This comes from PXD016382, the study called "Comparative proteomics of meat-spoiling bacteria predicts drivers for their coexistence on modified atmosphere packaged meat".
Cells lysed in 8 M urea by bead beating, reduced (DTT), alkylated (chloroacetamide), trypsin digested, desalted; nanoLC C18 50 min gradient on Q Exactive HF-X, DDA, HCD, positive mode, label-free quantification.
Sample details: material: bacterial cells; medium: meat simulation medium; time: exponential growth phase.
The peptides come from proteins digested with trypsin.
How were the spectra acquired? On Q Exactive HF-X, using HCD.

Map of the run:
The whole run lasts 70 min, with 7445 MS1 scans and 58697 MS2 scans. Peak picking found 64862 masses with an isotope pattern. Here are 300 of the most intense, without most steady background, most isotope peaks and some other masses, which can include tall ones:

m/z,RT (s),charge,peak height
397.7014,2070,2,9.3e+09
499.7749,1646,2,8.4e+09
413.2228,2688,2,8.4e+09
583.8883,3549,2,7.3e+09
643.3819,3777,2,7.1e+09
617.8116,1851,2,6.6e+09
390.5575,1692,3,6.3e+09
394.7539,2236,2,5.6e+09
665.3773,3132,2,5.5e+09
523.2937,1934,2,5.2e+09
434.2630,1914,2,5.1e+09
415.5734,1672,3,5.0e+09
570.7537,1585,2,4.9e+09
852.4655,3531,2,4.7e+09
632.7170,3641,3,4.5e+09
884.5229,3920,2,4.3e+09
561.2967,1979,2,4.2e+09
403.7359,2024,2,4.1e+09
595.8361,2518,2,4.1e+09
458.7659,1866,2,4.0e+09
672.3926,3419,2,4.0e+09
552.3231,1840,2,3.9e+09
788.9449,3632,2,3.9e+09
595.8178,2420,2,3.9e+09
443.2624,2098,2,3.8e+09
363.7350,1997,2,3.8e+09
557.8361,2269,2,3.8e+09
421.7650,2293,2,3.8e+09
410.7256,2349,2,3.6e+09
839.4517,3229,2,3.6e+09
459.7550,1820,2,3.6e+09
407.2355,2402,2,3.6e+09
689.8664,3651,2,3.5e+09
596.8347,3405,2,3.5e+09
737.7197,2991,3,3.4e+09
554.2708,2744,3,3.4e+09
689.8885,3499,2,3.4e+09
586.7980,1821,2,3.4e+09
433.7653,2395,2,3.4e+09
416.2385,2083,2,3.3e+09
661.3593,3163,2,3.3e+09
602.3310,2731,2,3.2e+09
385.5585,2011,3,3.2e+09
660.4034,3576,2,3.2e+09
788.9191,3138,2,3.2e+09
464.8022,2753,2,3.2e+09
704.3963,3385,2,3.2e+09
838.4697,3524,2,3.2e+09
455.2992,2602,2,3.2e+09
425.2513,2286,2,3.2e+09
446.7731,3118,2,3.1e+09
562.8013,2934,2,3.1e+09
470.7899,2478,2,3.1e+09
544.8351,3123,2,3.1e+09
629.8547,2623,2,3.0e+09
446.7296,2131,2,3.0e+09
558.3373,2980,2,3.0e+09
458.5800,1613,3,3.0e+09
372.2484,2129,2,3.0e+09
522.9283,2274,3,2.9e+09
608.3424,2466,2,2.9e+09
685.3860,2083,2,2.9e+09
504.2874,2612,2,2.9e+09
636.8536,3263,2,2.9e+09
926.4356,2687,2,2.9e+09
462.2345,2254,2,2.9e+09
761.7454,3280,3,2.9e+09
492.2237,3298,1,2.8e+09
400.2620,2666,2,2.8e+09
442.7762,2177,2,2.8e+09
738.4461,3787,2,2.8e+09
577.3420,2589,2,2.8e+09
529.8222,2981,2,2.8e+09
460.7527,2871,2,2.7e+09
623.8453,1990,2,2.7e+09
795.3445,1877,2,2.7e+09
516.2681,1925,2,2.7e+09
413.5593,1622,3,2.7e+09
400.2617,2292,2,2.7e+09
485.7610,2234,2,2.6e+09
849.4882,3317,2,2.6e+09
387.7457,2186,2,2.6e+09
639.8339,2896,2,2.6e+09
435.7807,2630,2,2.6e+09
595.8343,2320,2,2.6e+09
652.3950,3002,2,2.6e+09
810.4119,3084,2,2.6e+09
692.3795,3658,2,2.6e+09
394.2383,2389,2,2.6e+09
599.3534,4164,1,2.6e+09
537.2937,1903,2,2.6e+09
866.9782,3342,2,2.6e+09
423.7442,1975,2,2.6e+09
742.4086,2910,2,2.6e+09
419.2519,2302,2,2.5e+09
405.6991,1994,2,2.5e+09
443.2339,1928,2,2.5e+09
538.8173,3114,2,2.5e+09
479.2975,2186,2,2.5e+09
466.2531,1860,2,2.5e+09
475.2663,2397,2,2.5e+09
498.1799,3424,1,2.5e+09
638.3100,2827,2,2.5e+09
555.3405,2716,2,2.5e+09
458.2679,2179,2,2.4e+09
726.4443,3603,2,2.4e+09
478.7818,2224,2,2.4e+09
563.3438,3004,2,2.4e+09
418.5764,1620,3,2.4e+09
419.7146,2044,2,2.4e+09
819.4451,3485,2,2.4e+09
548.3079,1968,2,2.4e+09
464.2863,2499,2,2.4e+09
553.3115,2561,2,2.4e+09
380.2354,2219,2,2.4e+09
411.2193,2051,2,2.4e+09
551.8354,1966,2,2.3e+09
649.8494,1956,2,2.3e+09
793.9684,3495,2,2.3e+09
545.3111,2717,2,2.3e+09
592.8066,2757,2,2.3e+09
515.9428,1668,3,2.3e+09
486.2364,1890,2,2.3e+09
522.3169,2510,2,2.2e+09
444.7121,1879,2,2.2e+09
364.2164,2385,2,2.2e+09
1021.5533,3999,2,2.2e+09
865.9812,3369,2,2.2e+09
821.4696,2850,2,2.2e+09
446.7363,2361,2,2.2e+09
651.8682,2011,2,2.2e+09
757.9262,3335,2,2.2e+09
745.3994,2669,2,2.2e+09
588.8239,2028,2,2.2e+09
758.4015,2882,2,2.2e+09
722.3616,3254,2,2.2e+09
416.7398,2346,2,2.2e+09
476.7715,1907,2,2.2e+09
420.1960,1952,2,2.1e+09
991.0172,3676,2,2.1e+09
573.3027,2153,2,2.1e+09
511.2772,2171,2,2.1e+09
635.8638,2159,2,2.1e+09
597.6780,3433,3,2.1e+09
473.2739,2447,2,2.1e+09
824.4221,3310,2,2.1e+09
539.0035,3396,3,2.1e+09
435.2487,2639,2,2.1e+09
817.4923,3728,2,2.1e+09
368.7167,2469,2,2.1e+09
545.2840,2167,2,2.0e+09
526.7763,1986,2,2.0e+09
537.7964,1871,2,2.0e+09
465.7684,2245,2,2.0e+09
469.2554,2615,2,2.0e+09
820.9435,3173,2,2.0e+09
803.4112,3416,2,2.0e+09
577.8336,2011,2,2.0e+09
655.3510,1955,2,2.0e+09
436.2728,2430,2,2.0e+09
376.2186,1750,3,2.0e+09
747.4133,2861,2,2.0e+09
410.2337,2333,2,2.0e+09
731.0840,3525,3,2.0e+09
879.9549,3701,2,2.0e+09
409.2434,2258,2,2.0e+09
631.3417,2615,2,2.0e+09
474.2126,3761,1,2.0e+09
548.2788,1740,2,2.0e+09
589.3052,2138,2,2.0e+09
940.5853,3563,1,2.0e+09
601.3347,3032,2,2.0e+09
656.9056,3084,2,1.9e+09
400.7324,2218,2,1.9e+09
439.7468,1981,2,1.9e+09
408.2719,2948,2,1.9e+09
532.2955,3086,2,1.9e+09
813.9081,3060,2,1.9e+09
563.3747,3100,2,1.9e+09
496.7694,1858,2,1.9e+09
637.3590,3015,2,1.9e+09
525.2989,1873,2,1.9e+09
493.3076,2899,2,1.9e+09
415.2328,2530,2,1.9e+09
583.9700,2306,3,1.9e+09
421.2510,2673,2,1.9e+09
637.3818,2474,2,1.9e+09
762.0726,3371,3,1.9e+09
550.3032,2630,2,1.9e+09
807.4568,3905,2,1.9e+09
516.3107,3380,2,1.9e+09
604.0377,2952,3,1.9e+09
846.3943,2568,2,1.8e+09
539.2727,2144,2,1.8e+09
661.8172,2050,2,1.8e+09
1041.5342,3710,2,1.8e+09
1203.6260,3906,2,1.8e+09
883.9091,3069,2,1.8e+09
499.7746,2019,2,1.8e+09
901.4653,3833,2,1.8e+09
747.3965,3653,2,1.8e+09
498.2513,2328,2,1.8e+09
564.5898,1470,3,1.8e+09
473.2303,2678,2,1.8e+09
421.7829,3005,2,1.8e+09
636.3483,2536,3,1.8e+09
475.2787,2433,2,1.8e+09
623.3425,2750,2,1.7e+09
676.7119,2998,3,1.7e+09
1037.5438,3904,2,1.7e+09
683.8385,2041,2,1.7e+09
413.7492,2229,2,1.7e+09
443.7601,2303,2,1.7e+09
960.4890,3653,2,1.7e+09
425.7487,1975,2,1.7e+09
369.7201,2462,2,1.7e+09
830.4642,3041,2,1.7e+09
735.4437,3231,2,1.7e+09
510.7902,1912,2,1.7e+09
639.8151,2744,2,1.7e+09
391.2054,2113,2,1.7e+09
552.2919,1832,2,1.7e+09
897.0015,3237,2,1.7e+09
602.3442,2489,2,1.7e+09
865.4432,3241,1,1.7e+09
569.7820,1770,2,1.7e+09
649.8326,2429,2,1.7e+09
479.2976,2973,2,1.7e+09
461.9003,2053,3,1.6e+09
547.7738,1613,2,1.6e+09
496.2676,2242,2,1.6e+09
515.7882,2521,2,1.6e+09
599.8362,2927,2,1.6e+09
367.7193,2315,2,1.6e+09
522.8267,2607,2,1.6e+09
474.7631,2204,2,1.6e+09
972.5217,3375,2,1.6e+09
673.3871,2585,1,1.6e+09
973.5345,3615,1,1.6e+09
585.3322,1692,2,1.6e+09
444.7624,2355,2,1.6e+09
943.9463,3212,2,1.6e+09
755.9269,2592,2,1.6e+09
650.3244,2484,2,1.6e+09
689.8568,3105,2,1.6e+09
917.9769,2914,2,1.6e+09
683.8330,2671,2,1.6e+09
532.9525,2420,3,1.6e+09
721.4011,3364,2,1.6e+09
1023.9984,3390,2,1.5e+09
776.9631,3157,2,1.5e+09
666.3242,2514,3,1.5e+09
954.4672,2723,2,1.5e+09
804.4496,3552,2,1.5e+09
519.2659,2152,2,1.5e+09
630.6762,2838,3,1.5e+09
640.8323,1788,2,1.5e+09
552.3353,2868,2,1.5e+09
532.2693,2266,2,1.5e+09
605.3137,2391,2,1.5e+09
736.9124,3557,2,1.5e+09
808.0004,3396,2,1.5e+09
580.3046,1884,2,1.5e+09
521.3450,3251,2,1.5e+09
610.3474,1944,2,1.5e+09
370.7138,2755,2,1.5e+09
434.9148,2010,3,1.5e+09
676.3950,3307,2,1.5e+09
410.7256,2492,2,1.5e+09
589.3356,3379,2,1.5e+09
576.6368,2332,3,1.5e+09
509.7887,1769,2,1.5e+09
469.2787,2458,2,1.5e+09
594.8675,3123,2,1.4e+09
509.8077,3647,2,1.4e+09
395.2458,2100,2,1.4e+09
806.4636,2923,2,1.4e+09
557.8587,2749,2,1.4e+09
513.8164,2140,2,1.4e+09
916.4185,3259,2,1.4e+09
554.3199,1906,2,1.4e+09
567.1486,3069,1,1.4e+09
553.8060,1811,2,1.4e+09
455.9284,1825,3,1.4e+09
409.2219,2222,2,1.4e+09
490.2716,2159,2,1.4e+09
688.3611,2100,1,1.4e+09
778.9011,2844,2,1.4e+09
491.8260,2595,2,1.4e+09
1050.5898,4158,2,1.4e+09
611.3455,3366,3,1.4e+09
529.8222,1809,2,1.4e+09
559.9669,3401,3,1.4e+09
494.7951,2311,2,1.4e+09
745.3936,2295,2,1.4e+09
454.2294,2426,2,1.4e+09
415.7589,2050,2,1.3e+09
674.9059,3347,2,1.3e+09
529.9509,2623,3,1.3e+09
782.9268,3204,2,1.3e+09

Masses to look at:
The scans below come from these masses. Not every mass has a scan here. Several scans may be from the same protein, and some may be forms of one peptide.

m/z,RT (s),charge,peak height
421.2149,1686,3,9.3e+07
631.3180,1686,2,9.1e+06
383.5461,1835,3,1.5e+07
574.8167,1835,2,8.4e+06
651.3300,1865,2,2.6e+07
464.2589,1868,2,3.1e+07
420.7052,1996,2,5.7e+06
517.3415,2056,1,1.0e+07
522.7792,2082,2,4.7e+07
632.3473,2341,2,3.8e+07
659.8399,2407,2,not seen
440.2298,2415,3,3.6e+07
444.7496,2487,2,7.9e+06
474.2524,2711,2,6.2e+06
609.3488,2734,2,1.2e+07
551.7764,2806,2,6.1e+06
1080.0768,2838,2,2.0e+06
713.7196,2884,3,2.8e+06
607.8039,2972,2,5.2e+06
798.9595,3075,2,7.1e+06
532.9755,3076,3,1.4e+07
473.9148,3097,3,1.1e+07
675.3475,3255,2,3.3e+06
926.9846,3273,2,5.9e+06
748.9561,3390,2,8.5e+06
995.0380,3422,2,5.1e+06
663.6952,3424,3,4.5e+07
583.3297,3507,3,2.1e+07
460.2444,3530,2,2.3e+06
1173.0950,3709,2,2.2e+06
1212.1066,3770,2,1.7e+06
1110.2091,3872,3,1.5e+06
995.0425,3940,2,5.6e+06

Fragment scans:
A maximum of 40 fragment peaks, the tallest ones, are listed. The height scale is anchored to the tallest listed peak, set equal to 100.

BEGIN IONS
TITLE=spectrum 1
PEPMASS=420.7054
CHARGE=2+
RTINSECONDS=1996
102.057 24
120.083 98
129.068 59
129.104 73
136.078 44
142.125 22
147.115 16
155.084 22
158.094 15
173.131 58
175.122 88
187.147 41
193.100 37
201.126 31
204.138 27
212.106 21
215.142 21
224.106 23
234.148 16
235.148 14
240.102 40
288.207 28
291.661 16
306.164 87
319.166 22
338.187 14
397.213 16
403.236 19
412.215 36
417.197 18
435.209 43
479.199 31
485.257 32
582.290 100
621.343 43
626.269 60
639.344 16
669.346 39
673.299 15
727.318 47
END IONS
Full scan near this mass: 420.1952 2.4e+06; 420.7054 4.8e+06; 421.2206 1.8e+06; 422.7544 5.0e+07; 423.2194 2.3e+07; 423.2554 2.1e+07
Peptide: LTFC[+57.0215]DGK
Estimated probability: 99%
From: GNAT family N-acetyltransferase (CNY62_07445, A0A1D2L1U7)
Ion assignments: imm F = 120.083, y1-H2O = 129.104, y1 = 147.115, a2 = 187.147, y2 = 204.138, b2 = 215.142, y4(2+) = 240.102, y3 = 319.166, y4 = 479.199, y5 = 626.269, y6 = 727.318

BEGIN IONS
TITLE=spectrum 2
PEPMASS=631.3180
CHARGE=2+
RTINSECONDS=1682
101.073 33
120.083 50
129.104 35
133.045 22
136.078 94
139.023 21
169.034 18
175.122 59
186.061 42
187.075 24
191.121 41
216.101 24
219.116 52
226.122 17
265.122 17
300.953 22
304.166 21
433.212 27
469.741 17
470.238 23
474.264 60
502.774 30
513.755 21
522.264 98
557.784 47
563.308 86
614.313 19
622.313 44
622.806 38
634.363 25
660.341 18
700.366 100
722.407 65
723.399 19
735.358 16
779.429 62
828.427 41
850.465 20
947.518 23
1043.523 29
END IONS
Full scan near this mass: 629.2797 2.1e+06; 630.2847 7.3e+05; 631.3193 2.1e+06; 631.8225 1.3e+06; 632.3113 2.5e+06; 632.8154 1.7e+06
Peptide: FASQQHGSMIR
Estimated probability: 99%
From: GNAT family N-acetyltransferase (CNY62_07445, A0A1D2L1U7)
Ion assignments: imm Q = 101.073, imm F = 120.083, y1 = 175.122, a2 = 191.121, int. SQ = 216.101, b2 = 219.116, y8-H2O(2+) = 469.741, y8-NH3(2+) = 470.238, y9-NH3(2+) = 513.755, y9(2+) = 522.264, y10(2+) = 557.784, y5 = 563.308, p-H2O(2+) = 622.313, p-NH3(2+) = 622.806, y6 = 700.366, y7 = 828.427, y9 = 1043.523

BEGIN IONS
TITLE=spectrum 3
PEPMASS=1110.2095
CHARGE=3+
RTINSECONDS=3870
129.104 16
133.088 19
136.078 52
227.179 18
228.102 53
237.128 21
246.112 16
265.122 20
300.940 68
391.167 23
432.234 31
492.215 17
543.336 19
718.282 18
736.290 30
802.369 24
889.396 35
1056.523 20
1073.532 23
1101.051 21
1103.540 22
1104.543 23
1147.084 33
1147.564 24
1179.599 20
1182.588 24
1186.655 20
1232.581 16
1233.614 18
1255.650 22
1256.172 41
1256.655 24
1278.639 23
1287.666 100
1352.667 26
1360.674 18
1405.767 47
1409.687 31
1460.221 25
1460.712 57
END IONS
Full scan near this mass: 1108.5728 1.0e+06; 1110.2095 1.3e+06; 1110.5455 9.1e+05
Peptide: GSTYTDEPLAFLLDDSEIKETISPYYM[+15.9949]GR via the M+1 peak
Estimated probability: 90%
From: GNAT family N-acetyltransferase (CNY62_07445, A0A1D2L1U7)
Ion assignments: imm Y = 136.078, int. LL = 227.179, b3-H2O = 228.102, int. TY-CO = 237.128, b3 = 246.112, int. TY = 265.122, b4-H2O = 391.167, b5-H2O = 492.215, b7-H2O = 736.290, y6 = 802.369, y7 = 889.396, y18(2+) = 1073.532, y9 = 1103.540, b20-NH3(2+) = 1104.543, y19(2+) = 1147.084, y20(2+) = 1182.588, y10 = 1232.581, y22-H2O(2+) = 1278.639, y22(2+) = 1287.666, y11 = 1360.674, y24(2+) = 1409.687, y25(2+) = 1460.221, y25(2+) isotope = 1460.712

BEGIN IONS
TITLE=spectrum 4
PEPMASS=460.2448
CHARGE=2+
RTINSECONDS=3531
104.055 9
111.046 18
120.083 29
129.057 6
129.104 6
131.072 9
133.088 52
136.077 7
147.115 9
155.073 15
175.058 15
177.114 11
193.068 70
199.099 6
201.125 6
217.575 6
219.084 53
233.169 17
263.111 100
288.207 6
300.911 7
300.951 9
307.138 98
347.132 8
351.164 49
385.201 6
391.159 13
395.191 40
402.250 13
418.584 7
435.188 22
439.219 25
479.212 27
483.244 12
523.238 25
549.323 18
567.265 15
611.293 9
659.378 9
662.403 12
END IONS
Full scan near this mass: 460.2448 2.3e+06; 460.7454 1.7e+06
Peptide: no peptide assigned

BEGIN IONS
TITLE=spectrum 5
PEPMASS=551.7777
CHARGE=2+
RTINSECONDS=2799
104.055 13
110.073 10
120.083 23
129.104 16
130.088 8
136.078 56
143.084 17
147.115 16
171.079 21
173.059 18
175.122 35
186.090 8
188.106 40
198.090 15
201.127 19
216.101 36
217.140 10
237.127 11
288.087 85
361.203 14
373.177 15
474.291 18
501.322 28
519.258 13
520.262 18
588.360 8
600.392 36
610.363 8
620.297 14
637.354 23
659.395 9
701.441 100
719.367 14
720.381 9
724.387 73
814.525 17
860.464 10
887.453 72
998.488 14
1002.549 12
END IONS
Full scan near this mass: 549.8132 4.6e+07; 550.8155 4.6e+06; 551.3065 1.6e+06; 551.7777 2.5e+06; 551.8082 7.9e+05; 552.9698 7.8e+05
Peptide: NTYSYLWR
Estimated probability: 99%
From: ABC transporter (CNY62_03295, A0A1D2JTI7)
Ion assignments: imm Y = 136.078, y1 = 175.122, a2 = 188.106, b2-H2O = 198.090, b2 = 216.101, y2 = 361.203, y3 = 474.291, y4 = 637.354, y5 = 724.387, y6 = 887.453

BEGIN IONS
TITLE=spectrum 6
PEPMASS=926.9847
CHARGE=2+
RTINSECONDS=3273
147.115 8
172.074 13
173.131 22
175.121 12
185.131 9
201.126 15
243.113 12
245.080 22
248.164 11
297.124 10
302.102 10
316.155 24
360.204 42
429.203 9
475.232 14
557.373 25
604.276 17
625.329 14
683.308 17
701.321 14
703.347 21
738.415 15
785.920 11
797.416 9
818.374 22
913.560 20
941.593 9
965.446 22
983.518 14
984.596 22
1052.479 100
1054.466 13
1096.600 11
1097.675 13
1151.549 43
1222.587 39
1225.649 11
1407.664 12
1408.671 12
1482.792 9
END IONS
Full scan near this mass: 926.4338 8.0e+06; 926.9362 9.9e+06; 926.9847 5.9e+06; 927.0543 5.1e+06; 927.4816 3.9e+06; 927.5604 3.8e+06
Peptide: GNAQSGLELSVIDAYTSK
Estimated probability: 90%
From: Nuclease SbcCD subunit C (BTBSAS_190030, A0A2X0S0K7)
Ion assignments: y1 = 147.115, b2 = 172.074, b3 = 243.113, y7 = 797.416, y9 = 983.518, y10 = 1096.600, y11 = 1225.649, y14 = 1482.792
Likely interfering peptide: SLDEGQAVSFDVEDGQR/2 at m/z 926.43, with y1 = 175.121, b2 = 201.126, b3 = 316.155, y3 = 360.204, y4 = 475.232, y5 = 604.276, b7 = 701.321, y6 = 703.347, y7 = 818.374, y8 = 965.446, y9 = 1052.479, y10 = 1151.549, y11 = 1222.587, y13 = 1407.664

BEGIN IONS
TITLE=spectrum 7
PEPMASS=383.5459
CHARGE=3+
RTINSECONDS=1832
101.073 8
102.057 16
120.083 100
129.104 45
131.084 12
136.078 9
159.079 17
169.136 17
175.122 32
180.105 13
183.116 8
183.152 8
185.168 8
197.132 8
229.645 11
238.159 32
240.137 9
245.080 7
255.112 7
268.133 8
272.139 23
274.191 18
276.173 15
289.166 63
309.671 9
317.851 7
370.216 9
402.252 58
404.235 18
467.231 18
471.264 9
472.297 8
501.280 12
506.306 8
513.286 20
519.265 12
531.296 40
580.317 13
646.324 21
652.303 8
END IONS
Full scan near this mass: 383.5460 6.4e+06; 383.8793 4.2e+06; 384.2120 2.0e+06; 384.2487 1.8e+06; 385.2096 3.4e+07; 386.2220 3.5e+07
Peptide: FKQVDELNR
Estimated probability: 99%
From: UDP-N-acetylglucosamine 1-carboxyvinyltransferase (murAB, A0A1D2LBL5)
Ion assignments: imm Q = 101.073, imm E = 102.057, imm F = 120.083, y1 = 175.122, int. DE = 245.080, y2-NH3 = 272.139, b2 = 276.173, y2 = 289.166, b5(2+) = 309.671, y3 = 402.252, b3 = 404.235, int. KQVD = 471.264, y8(2+) = 501.280, y4-H2O = 513.286, y4 = 531.296, y5 = 646.324

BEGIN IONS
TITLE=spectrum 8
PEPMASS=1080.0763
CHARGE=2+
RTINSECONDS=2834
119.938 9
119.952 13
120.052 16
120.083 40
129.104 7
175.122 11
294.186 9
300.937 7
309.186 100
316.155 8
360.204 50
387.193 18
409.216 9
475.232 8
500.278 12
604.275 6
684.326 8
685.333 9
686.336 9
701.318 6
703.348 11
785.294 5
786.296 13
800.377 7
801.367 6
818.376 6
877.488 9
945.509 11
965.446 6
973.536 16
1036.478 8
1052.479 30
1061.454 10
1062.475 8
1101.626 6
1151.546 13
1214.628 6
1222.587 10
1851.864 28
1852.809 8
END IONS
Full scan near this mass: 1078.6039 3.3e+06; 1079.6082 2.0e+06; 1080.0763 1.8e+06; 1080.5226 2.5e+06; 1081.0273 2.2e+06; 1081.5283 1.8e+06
Peptide: VTDAILDDDVKPESIATVEK via the M+1 peak
Estimated probability: 90%
From: MapZ extracellular domain-containing protein (BTBSAS_10020, A0A2X0QWI5)
Ion assignments: y1-H2O = 129.104, b3 = 316.155, b4 = 387.193, b5 = 500.278, y9 = 973.536, y10 = 1101.626

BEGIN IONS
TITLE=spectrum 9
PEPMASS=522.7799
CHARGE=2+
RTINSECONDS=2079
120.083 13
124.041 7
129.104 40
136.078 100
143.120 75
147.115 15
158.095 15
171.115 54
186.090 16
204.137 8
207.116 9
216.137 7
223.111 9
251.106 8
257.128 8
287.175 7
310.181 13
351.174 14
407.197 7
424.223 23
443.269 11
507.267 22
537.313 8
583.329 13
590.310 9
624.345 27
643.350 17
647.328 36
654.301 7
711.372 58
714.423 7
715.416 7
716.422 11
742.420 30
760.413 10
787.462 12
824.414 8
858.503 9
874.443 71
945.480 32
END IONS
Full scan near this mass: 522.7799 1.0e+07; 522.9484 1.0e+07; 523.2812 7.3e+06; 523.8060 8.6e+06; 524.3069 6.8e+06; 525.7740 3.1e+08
Peptide: VAYSSINYK
Estimated probability: 99%
From: Oxidoreductase (CNY62_03560, A0A1D2LPR6)
Ion assignments: y1-H2O = 129.104, imm Y = 136.078, a2 = 143.120, y1 = 147.115, b2 = 171.115, int. YS-CO = 223.111, int. YS = 251.106, y2 = 310.181, y3-NH3 = 407.197, y3 = 424.223, y4 = 537.313, y5 = 624.345, y6 = 711.372, y7 = 874.443, y8 = 945.480
Likely interfering peptide: SKQEIGVIGM[+15.9949]GVM[+15.9949]GK/3 at m/z 522.61, with y2 = 204.137, b2 = 216.137, y3 = 351.174, y5 = 507.267, b6 = 643.350, y6 = 654.301, b7 = 742.420, y8 = 824.414

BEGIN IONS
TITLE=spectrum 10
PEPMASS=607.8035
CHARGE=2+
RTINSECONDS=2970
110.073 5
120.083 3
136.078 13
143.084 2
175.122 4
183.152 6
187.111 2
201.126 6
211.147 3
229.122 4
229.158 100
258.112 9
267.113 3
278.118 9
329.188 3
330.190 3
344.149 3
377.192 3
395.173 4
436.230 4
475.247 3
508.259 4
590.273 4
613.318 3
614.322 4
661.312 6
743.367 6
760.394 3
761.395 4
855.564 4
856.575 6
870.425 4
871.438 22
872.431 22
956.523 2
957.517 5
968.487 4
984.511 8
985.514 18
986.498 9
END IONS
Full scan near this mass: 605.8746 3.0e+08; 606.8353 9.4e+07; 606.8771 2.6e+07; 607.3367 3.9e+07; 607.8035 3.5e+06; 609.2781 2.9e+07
Peptide: VEDPLADWNR
Estimated probability: 99%
From: GNAT family N-acetyltransferase (CNY62_07445, A0A1D2L1U7)
Ion assignments: y1 = 175.122, a2 = 201.126, b2 = 229.122, b3 = 344.149, y7(2+) = 436.230, y3 = 475.247, y4 = 590.273, y5 = 661.312

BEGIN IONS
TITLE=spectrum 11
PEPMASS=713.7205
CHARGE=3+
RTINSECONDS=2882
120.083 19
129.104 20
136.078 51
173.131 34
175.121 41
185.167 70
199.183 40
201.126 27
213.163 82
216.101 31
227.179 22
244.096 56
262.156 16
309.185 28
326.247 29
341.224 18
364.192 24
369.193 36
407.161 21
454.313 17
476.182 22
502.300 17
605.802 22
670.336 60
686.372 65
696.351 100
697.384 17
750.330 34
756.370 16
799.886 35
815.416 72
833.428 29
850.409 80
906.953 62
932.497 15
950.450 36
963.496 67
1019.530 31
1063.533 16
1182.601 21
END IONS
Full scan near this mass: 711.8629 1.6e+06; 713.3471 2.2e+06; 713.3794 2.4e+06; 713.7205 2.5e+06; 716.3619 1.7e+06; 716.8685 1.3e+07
Peptide: VLILTSSVDDRDGVGYVSSR via the M+1 peak
Estimated probability: 90%
From: Thymidine kinase (tdk, A0A1D2LST0)
Ion assignments: imm Y = 136.078, y1 = 175.121, a2 = 185.167, int. LI-CO = 199.183, b2 = 213.163, int. LI = 227.179, y2 = 262.156, b3 = 326.247, y11(2+) = 605.802, b13(2+) = 686.372, y14(2+) = 756.370, y15(2+) = 799.886, y16(2+) = 850.409, y17(2+) = 906.953, y18(2+) = 963.496

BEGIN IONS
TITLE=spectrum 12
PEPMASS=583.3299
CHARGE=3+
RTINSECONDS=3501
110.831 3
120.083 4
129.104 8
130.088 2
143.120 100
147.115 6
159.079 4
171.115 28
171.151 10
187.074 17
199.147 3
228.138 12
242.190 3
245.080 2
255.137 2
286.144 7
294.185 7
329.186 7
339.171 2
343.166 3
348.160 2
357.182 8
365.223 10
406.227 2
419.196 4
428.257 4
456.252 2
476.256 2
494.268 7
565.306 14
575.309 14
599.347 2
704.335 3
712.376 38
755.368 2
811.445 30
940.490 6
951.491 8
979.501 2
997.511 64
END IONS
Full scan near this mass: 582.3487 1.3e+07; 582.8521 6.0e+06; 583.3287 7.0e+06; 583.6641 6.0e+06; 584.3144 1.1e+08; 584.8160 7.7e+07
Peptide: VVDELKIPVMC[+57.0215]FGLK
Estimated probability: 90%
From: Thymidine kinase (tdk, A0A1D2LST0)
Ion assignments: imm F = 120.083, y1-NH3 = 130.088, y1 = 147.115, a2 = 171.151, b2 = 199.147, y7-NH3(2+) = 419.196, y6 = 755.368, y8 = 951.491

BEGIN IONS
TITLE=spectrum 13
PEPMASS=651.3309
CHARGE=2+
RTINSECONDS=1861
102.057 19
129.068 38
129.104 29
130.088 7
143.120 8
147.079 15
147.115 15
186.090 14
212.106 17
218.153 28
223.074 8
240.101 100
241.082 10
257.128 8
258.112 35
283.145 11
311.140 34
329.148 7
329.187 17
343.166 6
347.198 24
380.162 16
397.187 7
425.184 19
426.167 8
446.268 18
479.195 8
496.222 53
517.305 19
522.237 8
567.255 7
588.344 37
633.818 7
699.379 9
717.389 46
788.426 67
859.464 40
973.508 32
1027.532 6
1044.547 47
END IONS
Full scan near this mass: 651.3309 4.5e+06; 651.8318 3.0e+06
Peptide: EQANAAEAAVEAK
Estimated probability: 99%
From: MapZ extracellular domain-containing protein (BTBSAS_10020, A0A2X0QWI5)
Ion assignments: a1 = 102.057, y1-H2O = 129.104, y1-NH3 = 130.088, y1 = 147.115, int. AN = 186.090, y2 = 218.153, b2-H2O = 240.101, b2-NH3 = 241.082, int. ANA = 257.128, b2 = 258.112, b3-H2O = 311.140, b3 = 329.148, y3-H2O = 329.187, int. AAEA = 343.166, y3 = 347.198, b4-H2O = 425.184, b4-NH3 = 426.167, y4 = 446.268, b5-H2O = 496.222, y5 = 517.305, b6-H2O = 567.255, y6 = 588.344, y7-H2O = 699.379, y7 = 717.389, y8 = 788.426, y9 = 859.464, y10 = 973.508, y11 = 1044.547

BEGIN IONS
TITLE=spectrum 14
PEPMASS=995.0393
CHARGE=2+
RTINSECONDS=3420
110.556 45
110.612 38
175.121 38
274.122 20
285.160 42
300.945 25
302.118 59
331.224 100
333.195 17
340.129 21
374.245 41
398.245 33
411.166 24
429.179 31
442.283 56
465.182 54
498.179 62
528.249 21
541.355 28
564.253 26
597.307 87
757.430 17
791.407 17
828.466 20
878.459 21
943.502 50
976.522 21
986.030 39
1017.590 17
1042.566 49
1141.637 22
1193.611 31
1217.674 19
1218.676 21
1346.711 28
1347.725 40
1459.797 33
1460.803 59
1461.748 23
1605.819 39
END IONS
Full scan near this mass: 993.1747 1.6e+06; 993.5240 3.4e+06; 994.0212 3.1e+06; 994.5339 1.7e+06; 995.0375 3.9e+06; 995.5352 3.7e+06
Peptide: GINLLGIDSVEFPSTDRR
Estimated probability: 90%
From: Oxidoreductase (CNY62_03560, A0A1D2LPR6)
Ion assignments: y1 = 175.121, b3 = 285.160, y2 = 331.224, b4 = 398.245, y10(2+) = 597.307, y7 = 878.459, p-H2O(2+) = 986.030, y10 = 1193.611

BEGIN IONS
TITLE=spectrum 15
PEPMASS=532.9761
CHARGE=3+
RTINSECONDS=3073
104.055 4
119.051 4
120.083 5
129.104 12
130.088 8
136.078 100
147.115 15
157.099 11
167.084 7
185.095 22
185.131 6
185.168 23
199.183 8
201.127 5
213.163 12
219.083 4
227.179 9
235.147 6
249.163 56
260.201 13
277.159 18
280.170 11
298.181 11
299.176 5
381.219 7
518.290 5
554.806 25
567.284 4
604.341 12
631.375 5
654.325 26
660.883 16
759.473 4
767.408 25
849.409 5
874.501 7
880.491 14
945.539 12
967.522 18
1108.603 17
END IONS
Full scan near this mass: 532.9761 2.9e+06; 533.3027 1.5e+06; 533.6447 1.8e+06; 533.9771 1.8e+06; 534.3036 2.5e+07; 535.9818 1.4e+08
Peptide: YLLVYADKIEEIK
Estimated probability: 99%
From: Thymidine kinase (tdk, A0A1D2LST0)
Ion assignments: y1-H2O = 129.104, y1-NH3 = 130.088, imm Y = 136.078, y1 = 147.115, int. LV-CO = 185.168, int. LL-CO = 199.183, int. LV = 213.163, int. LL = 227.179, a2 = 249.163, y2 = 260.201, b2 = 277.159, y4 = 518.290, y9(2+) = 554.806, y10(2+) = 604.341, y5 = 631.375, y11(2+) = 660.883, y6 = 759.473, y7 = 874.501, y8 = 945.539, y9 = 1108.603

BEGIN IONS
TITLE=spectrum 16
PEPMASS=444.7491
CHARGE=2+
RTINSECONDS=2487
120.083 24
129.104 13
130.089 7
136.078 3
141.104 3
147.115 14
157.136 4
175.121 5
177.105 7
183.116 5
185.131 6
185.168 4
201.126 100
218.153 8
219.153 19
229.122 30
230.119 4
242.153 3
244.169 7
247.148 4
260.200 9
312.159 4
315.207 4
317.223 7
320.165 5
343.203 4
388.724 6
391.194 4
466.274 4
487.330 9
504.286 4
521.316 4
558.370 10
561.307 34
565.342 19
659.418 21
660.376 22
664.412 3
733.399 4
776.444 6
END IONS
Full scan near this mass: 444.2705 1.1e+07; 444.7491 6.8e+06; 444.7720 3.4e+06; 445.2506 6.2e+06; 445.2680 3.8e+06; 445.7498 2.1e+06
Peptide: DLVGLSER
Estimated probability: 90%
From: MapZ extracellular domain-containing protein (BTBSAS_10020, A0A2X0QWI5)
Ion assignments: y1 = 175.121, a2 = 201.126, b2 = 229.122, y4 = 504.286, y5 = 561.307, y6 = 660.376

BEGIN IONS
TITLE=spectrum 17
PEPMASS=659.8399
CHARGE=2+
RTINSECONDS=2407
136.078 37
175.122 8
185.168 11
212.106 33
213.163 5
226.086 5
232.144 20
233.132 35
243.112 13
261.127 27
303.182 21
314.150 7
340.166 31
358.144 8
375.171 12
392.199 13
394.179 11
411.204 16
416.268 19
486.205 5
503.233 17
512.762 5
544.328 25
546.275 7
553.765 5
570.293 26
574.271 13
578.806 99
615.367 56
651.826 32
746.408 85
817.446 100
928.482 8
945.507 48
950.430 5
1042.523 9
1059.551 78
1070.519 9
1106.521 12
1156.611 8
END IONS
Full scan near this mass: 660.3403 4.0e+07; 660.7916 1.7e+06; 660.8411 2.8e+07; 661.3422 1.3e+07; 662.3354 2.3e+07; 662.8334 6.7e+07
Peptide: IVGVDYLHSC[+57.0215]R
Estimated probability: 90%
From: UDP-N-acetylglucosamine 1-carboxyvinyltransferase (murAB, A0A1D2LBL5)
Ion assignments: imm Y = 136.078, y1 = 175.122, a2 = 185.168, b2 = 213.163, y9(2+) = 553.765, y7 = 950.430, y9 = 1106.521
Likely interfering peptide: YPNQAMAQLAGR/2 at m/z 660.34, with y2 = 232.144, b2 = 261.127, y3 = 303.182, b3 = 375.171, y4 = 416.268, b4 = 503.233, y5 = 544.328, b5 = 574.271, y6 = 615.367, y7 = 746.408, y8 = 817.446, y9 = 945.507, y10 = 1059.551, y11 = 1156.611

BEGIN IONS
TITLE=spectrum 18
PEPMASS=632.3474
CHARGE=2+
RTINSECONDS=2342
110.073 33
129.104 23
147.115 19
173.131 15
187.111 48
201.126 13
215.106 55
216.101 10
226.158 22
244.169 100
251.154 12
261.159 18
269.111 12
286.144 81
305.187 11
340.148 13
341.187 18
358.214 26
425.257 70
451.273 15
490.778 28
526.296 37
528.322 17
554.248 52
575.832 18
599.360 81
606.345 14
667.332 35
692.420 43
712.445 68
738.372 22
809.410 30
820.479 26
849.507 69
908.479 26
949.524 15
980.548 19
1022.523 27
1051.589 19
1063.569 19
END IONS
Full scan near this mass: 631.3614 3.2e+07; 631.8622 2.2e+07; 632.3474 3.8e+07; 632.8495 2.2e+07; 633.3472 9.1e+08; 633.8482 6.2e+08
Peptide: VTNEQGAIYLR
Estimated probability: 99%
From: UDP-N-acetylglucosamine 1-carboxyvinyltransferase (murAB, A0A1D2LBL5)
Ion assignments: a2 = 173.131, b2 = 201.126, y3 = 451.273, y6 = 692.420, y7 = 820.479, y8 = 949.524, y9 = 1063.569
Likely interfering peptide: DVAMHIAAVNPK/2 at m/z 633.35, with y1 = 147.115, b2 = 215.106, y2 = 244.169, b3 = 286.144, y3 = 358.214, y5 = 528.322, b5 = 554.248, y6 = 599.360, b6 = 667.332, y7 = 712.445, b7 = 738.372, b8 = 809.410, y8 = 849.507, b9 = 908.479, y9 = 980.548, b10 = 1022.523, y10 = 1051.589

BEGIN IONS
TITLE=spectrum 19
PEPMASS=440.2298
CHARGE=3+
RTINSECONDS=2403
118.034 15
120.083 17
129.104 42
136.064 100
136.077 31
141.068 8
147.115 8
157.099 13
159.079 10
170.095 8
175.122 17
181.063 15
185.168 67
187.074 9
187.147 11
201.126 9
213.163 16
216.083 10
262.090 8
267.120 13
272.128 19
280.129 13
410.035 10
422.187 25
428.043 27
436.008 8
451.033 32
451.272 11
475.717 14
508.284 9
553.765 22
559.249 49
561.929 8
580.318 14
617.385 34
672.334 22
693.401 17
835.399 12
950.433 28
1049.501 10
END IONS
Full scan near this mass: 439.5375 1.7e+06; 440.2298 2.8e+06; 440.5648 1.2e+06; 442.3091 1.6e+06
The same neutral mass as scan 17, at another charge and at about the same time. Shared peaks include scan 17's b2, y1, y7 and y9(2+).
Peptide: IVGVDYLHSC[+57.0215]R
Estimated probability: 99%
From: UDP-N-acetylglucosamine 1-carboxyvinyltransferase (murAB, A0A1D2LBL5)
Ion assignments: int. VG-CO = 129.104, imm Y = 136.077, int. VG = 157.099, y1 = 175.122, a2 = 185.168, b2 = 213.163, int. GVD = 272.128, y4(2+) = 280.129, y3 = 422.187, y7(2+) = 475.717, y9(2+) = 553.765, y4 = 559.249, y5 = 672.334, y6 = 835.399, y7 = 950.433, y8 = 1049.501

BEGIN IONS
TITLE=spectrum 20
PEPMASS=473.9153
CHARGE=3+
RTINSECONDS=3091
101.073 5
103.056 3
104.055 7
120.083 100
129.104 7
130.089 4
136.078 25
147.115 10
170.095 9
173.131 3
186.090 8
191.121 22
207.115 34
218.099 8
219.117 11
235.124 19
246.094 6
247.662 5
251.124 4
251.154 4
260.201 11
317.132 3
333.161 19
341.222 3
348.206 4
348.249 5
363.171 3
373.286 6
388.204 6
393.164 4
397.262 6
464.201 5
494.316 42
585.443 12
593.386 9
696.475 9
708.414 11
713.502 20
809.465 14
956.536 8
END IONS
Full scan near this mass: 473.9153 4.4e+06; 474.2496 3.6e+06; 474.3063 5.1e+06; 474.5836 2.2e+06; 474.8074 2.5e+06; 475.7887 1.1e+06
Peptide: FANMFTDVPHLK
Estimated probability: 99%
From: ABC transporter (CNY62_03295, A0A1D2JTI7)
Ion assignments: imm M = 104.055, imm F = 120.083, y1-H2O = 129.104, y1-NH3 = 130.089, y1 = 147.115, int. AN = 186.090, a2 = 191.121, int. NM-CO = 218.099, b2 = 219.117, int. PH = 235.124, int. NM = 246.094, y4(2+) = 247.662, int. HL = 251.154, y2 = 260.201, int. ANM = 317.132, b3 = 333.161, int. PHL = 348.206, int. NMF = 393.164, y3 = 397.262, b4 = 464.201, y4 = 494.316, y5 = 593.386, y6 = 708.414, y7 = 809.465, y8 = 956.536
Likely interfering peptide: AYQLVLLK/2 at m/z 474.31, with b3 = 363.171, y3 = 373.286, y5 = 585.443, y6 = 713.502

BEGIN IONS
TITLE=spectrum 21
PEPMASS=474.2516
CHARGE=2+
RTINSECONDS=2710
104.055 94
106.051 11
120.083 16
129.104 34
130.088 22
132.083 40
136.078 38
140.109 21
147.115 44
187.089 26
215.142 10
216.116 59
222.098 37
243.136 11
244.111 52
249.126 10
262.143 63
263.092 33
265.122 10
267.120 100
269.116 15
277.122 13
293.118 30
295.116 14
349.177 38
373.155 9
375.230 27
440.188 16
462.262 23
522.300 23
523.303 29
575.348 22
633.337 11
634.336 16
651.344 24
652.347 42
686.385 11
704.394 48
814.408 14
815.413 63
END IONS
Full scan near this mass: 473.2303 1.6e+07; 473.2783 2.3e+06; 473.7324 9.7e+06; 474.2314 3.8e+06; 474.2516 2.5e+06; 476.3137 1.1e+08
Peptide: GWEIISDK
Estimated probability: 99%
From: GNAT family N-acetyltransferase (CNY62_07445, A0A1D2L1U7)
Ion assignments: y1-H2O = 129.104, y1-NH3 = 130.088, y1 = 147.115, a2 = 216.116, b2 = 244.111, y2 = 262.143, y3 = 349.177, b3 = 373.155, y4 = 462.262, y5 = 575.348, y6-H2O = 686.385, y6 = 704.394
Likely interfering peptide: MYEFLDK/2 at m/z 473.23, with b2 = 295.116, y3 = 375.230, y4 = 522.300, y5 = 651.344, y6 = 814.408

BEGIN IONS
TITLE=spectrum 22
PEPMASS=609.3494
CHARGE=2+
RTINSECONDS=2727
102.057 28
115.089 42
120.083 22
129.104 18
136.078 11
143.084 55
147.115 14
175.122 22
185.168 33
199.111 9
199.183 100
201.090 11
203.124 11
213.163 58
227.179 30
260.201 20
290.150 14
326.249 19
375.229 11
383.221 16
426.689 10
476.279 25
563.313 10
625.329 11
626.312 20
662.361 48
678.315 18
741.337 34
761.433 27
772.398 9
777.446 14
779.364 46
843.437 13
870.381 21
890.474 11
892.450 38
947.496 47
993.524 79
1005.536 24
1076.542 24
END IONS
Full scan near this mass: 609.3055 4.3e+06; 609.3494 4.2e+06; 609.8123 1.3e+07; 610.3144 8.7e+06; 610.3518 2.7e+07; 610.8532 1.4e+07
Peptide: VLILTSSVDDR
Estimated probability: 99%
From: Thymidine kinase (tdk, A0A1D2LST0)
Ion assignments: y1 = 175.122, a2 = 185.168, b2 = 213.163, y2 = 290.150, b3 = 326.249, y6 = 678.315, y7 = 779.364, y8 = 892.450, y9 = 1005.536
Likely interfering peptide: AAEGEVWTDLK/2 at m/z 609.81, with b2 = 143.084, y1 = 147.115, y2 = 260.201, y3 = 375.229, y4 = 476.279, y5 = 662.361, y6 = 761.433, y7 = 890.474, y8 = 947.496, y9 = 1076.542

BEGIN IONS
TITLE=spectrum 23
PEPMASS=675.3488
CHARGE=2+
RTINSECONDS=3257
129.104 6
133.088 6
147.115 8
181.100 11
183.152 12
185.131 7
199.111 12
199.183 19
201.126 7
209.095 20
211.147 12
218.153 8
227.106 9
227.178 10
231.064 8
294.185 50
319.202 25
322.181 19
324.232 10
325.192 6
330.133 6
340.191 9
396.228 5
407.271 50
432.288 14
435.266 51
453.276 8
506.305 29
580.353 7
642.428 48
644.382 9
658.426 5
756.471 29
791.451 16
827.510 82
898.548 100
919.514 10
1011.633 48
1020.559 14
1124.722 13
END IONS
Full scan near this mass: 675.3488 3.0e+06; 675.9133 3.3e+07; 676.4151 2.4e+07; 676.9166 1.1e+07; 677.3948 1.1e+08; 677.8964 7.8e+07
Peptide: DDVTQFNELLR
Estimated probability: 90%
From: GNAT family N-acetyltransferase (CNY62_07445, A0A1D2L1U7)
Ion assignments: b2 = 231.064, b3 = 330.133, y6(2+) = 396.228, y5 = 644.382, y6 = 791.451, y7 = 919.514, y8 = 1020.559
Likely interfering peptide: EPILAANPLLTAK/2 at m/z 675.91, with y1 = 147.115, y2 = 218.153, b2 = 227.106, y3 = 319.202, b3 = 340.191, y4 = 432.288, b4 = 453.276, y6 = 642.428, y7 = 756.471, y8 = 827.510, y9 = 898.548, y10 = 1011.633, y11 = 1124.722

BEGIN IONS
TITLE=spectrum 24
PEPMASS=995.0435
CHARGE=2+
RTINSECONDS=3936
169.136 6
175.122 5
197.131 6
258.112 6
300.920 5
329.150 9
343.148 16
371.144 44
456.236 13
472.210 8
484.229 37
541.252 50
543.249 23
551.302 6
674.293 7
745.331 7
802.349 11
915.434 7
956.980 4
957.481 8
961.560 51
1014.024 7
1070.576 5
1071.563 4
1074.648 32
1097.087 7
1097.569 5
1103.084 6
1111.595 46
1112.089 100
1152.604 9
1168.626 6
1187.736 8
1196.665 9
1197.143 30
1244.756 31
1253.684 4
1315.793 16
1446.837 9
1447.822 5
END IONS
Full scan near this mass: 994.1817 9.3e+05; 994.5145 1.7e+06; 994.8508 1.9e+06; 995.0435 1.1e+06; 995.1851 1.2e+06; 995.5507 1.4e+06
Peptide: DVQEAMAGIIPLTVTQFR
Estimated probability: 99%
From: Nuclease SbcCD subunit C (BTBSAS_190030, A0A2X0S0K7)
Ion assignments: y1 = 175.122, int. QEA = 329.150, b4 = 472.210, b5 = 543.249, y4 = 551.302, b6 = 674.293, b7 = 745.331, b8 = 802.349, b9 = 915.434, y8 = 961.560, y9 = 1074.648, y10 = 1187.736, y11 = 1244.756, y12 = 1315.793, y13 = 1446.837

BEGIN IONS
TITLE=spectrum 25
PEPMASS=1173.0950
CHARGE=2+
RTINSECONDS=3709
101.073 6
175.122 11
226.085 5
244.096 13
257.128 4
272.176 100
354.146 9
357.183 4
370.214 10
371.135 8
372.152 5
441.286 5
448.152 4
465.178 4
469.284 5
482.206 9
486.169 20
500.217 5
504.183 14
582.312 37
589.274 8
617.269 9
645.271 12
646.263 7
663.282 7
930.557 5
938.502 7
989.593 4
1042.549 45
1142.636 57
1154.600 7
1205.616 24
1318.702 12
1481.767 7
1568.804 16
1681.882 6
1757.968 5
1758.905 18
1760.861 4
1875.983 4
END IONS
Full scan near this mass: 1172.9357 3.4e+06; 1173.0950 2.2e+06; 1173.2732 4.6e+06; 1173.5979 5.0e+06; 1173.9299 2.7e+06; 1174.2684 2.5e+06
Peptide: ENQQYISYLYPYSIPFYR via the M+1 peak
Estimated probability: 90%
From: GNAT family N-acetyltransferase (CNY62_07445, A0A1D2L1U7)
Ion assignments: imm Q = 101.073, y1 = 175.122, b2-H2O = 226.085, b2 = 244.096, int. QQ = 257.128, b3-H2O = 354.146, b3 = 372.152, b4-H2O = 482.206, b4 = 500.217, y4 = 582.312, b5-H2O = 645.271, b5 = 663.282, y8 = 1042.549, y9 = 1205.616, y10 = 1318.702, y11 = 1481.767, y12 = 1568.804, y13 = 1681.882

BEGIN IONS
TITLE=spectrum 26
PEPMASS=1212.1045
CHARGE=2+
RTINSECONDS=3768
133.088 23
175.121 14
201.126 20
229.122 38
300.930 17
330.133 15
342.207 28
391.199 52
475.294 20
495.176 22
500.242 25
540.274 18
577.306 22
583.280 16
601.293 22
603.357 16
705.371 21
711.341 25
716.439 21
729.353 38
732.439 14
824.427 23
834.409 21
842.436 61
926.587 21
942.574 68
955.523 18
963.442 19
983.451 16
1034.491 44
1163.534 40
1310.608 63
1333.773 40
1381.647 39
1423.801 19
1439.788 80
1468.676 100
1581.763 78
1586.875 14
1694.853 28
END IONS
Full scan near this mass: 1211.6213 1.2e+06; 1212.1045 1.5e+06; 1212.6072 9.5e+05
Peptide: AVEEATQIISAFEAEEQSVSER
Estimated probability: 99%
From: Nuclease SbcCD subunit C (BTBSAS_190030, A0A2X0S0K7)
Ion assignments: y1 = 175.121, int. IS = 201.126, int. VE = 229.122, int. EEA = 330.133, y3 = 391.199, b5 = 500.242, y5 = 577.306, b6-H2O = 583.280, b6 = 601.293, b7-H2O = 711.341, b7 = 729.353, b8-H2O = 824.427, y7 = 834.409, b8 = 842.436, b9 = 955.523, y8 = 963.442, y9 = 1034.491, y10 = 1163.534, y11 = 1310.608, y12 = 1381.647, y13 = 1468.676, y14 = 1581.763, y15 = 1694.853

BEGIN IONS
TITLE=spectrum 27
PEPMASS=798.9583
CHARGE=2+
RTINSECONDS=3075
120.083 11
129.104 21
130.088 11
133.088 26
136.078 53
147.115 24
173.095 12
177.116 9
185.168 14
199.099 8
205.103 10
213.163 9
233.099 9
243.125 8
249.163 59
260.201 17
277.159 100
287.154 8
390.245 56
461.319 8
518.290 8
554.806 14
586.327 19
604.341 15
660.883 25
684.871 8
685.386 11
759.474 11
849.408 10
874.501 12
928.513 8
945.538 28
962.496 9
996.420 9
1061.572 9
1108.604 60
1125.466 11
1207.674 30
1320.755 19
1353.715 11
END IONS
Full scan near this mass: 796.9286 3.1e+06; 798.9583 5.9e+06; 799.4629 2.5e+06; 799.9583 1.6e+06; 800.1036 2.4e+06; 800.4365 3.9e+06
The same neutral mass as scan 15, in a different charge state and at about the same time. Shared peaks include scan 15's y4, y6, y7, y8, y9, y9(2+), y10(2+) and y11(2+).
Peptide: YLLVYADKIEEIK
Estimated probability: 99%
From: Thymidine kinase (tdk, A0A1D2LST0)
Ion assignments: y1-H2O = 129.104, y1-NH3 = 130.088, imm Y = 136.078, y1 = 147.115, int. LV-CO = 185.168, int. LV = 213.163, a2 = 249.163, y2 = 260.201, b2 = 277.159, b3 = 390.245, y4 = 518.290, y9(2+) = 554.806, y10(2+) = 604.341, y11(2+) = 660.883, y6 = 759.474, y7 = 874.501, y8-NH3 = 928.513, y8 = 945.538, y9 = 1108.604, y10 = 1207.674, y11 = 1320.755

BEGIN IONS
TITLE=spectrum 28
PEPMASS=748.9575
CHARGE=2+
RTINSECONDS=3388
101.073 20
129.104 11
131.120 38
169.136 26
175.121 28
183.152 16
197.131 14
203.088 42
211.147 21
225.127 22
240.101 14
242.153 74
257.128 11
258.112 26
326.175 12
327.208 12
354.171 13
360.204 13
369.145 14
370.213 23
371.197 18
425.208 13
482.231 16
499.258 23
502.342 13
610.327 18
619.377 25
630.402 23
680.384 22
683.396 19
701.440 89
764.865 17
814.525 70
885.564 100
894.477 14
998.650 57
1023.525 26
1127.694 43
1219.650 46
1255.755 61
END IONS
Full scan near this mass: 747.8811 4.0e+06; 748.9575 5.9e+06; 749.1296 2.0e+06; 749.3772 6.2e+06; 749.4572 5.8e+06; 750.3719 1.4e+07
Peptide: LQQELAIAQTLIR
Estimated probability: 99%
From: Nuclease SbcCD subunit C (BTBSAS_190030, A0A2X0S0K7)
Ion assignments: imm Q = 101.073, y1 = 175.121, b2-NH3 = 225.127, int. QE-H2O = 240.101, b2 = 242.153, int. QQ = 257.128, int. QE = 258.112, b3 = 370.213, int. QEL = 371.197, b4-NH3 = 482.231, b4 = 499.258, y4 = 502.342, y11-H2O(2+) = 619.377, y5 = 630.402, y6 = 701.440, y7 = 814.525, y8 = 885.564, y9 = 998.650, y10 = 1127.694, y11 = 1255.755

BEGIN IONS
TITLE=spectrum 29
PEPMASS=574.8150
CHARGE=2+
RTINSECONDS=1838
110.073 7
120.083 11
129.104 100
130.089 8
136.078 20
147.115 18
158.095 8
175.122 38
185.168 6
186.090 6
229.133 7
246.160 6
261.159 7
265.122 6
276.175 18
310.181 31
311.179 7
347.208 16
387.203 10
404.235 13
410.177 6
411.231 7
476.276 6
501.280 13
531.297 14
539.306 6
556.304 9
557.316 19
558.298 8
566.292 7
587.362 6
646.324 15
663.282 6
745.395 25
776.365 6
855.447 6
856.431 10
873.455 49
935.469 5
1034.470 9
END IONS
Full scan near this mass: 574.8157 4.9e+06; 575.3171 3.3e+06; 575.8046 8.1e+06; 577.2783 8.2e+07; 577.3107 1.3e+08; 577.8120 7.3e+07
The same neutral mass as scan 7, in a different charge state and at about the same time. Shared peaks include scan 7's b2, b3, y1, y4, y5 and y8(2+).
Peptide: FKQVDELNR
Estimated probability: 99%
From: UDP-N-acetylglucosamine 1-carboxyvinyltransferase (murAB, A0A1D2LBL5)
Ion assignments: imm F = 120.083, y1-NH3 = 158.095, y1 = 175.122, b2 = 276.175, b3 = 404.235, y8(2+) = 501.280, y4 = 531.297, y5 = 646.324, y6 = 745.395, y7-H2O = 855.447, y7-NH3 = 856.431, y7 = 873.455

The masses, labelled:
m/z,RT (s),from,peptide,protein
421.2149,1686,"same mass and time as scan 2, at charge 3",FASQQHGSMIR,GNAT family N-acetyltransferase (A0A1D2L1U7)
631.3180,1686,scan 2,FASQQHGSMIR,GNAT family N-acetyltransferase (A0A1D2L1U7)
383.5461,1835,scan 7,FKQVDELNR,murAB
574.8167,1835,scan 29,FKQVDELNR,murAB
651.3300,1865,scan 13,EQANAAEAAVEAK,MapZ extracellular domain-containing protein (A0A2X0QWI5)
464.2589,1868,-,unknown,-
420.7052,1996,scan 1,LTFC[+57.0215]DGK,GNAT family N-acetyltransferase (A0A1D2L1U7)
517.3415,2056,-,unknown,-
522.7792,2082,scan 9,VAYSSINYK,Oxidoreductase (A0A1D2LPR6)
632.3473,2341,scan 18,VTNEQGAIYLR,murAB
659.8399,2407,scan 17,IVGVDYLHSC[+57.0215]R,murAB
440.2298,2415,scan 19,IVGVDYLHSC[+57.0215]R,murAB
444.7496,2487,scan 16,DLVGLSER,MapZ extracellular domain-containing protein (A0A2X0QWI5)
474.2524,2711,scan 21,GWEIISDK,GNAT family N-acetyltransferase (A0A1D2L1U7)
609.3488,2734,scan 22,VLILTSSVDDR,tdk
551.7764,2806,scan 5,NTYSYLWR,ABC transporter (A0A1D2JTI7)
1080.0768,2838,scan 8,VTDAILDDDVKPESIATVEK via the M+1 peak,MapZ extracellular domain-containing protein (A0A2X0QWI5)
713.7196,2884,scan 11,VLILTSSVDDRDGVGYVSSR via the M+1 peak,tdk
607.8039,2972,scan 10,VEDPLADWNR,GNAT family N-acetyltransferase (A0A1D2L1U7)
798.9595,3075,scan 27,YLLVYADKIEEIK,tdk
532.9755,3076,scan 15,YLLVYADKIEEIK,tdk
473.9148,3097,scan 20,FANMFTDVPHLK,ABC transporter (A0A1D2JTI7)
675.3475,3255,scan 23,DDVTQFNELLR,GNAT family N-acetyltransferase (A0A1D2L1U7)
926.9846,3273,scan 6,GNAQSGLELSVIDAYTSK,Nuclease SbcCD subunit C (A0A2X0S0K7)
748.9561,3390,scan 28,LQQELAIAQTLIR,Nuclease SbcCD subunit C (A0A2X0S0K7)
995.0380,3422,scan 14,GINLLGIDSVEFPSTDRR,Oxidoreductase (A0A1D2LPR6)
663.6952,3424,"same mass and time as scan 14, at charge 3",GINLLGIDSVEFPSTDRR,Oxidoreductase (A0A1D2LPR6)
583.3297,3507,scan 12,VVDELKIPVMC[+57.0215]FGLK,tdk
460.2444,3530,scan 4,unknown,-
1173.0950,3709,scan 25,ENQQYISYLYPYSIPFYR via the M+1 peak,GNAT family N-acetyltransferase (A0A1D2L1U7)
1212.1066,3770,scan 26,AVEEATQIISAFEAEEQSVSER,Nuclease SbcCD subunit C (A0A2X0S0K7)
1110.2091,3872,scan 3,GSTYTDEPLAFLLDDSEIKETISPYYM[+15.9949]GR via the M+1 peak,GNAT family N-acetyltransferase (A0A1D2L1U7)
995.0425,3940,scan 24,DVQEAMAGIIPLTVTQFR,Nuclease SbcCD subunit C (A0A2X0S0K7)

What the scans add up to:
- Scans 1, 2, 3, 10, 21, 23 and 25: 7 peptides of GNAT family N-acetyltransferase (CNY62_07445, A0A1D2L1U7). These scans cover residues 18-28, 121-138, 141-148, 185-195, 268-296, 323-332 and 337-343 of its 406 residues.
- Scans 5 and 20: 2 peptides of ABC transporter (CNY62_03295, A0A1D2JTI7). These scans cover residues 230-241 and 263-270 of its 403 residues.
- Scans 6, 24, 26 and 28: 4 peptides of Nuclease SbcCD subunit C (BTBSAS_190030, A0A2X0S0K7). These scans cover residues 134-151, 265-277, 681-702 and 910-927 of its 1030 residues.
- Scans 7, 17, 18, 19 and 29: 3 peptides of UDP-N-acetylglucosamine 1-carboxyvinyltransferase (murAB, A0A1D2LBL5). These scans cover residues 140-150, 218-228 and 335-343 of its 422 residues.
- Scans 8, 13 and 16: 3 peptides of MapZ extracellular domain-containing protein (BTBSAS_10020, A0A2X0QWI5). These scans cover residues 148-167, 208-215 and 292-304 of its 380 residues.
- Scans 9 and 14: 2 peptides of Oxidoreductase (CNY62_03560, A0A1D2LPR6). These scans cover residues 38-46 and 265-282 of its 330 residues.
- Scans 11, 12, 15, 22 and 27: 4 peptides of Thymidine kinase (tdk, A0A1D2LST0). These scans cover residues 33-52, 101-115 and 128-140 of its 190 residues.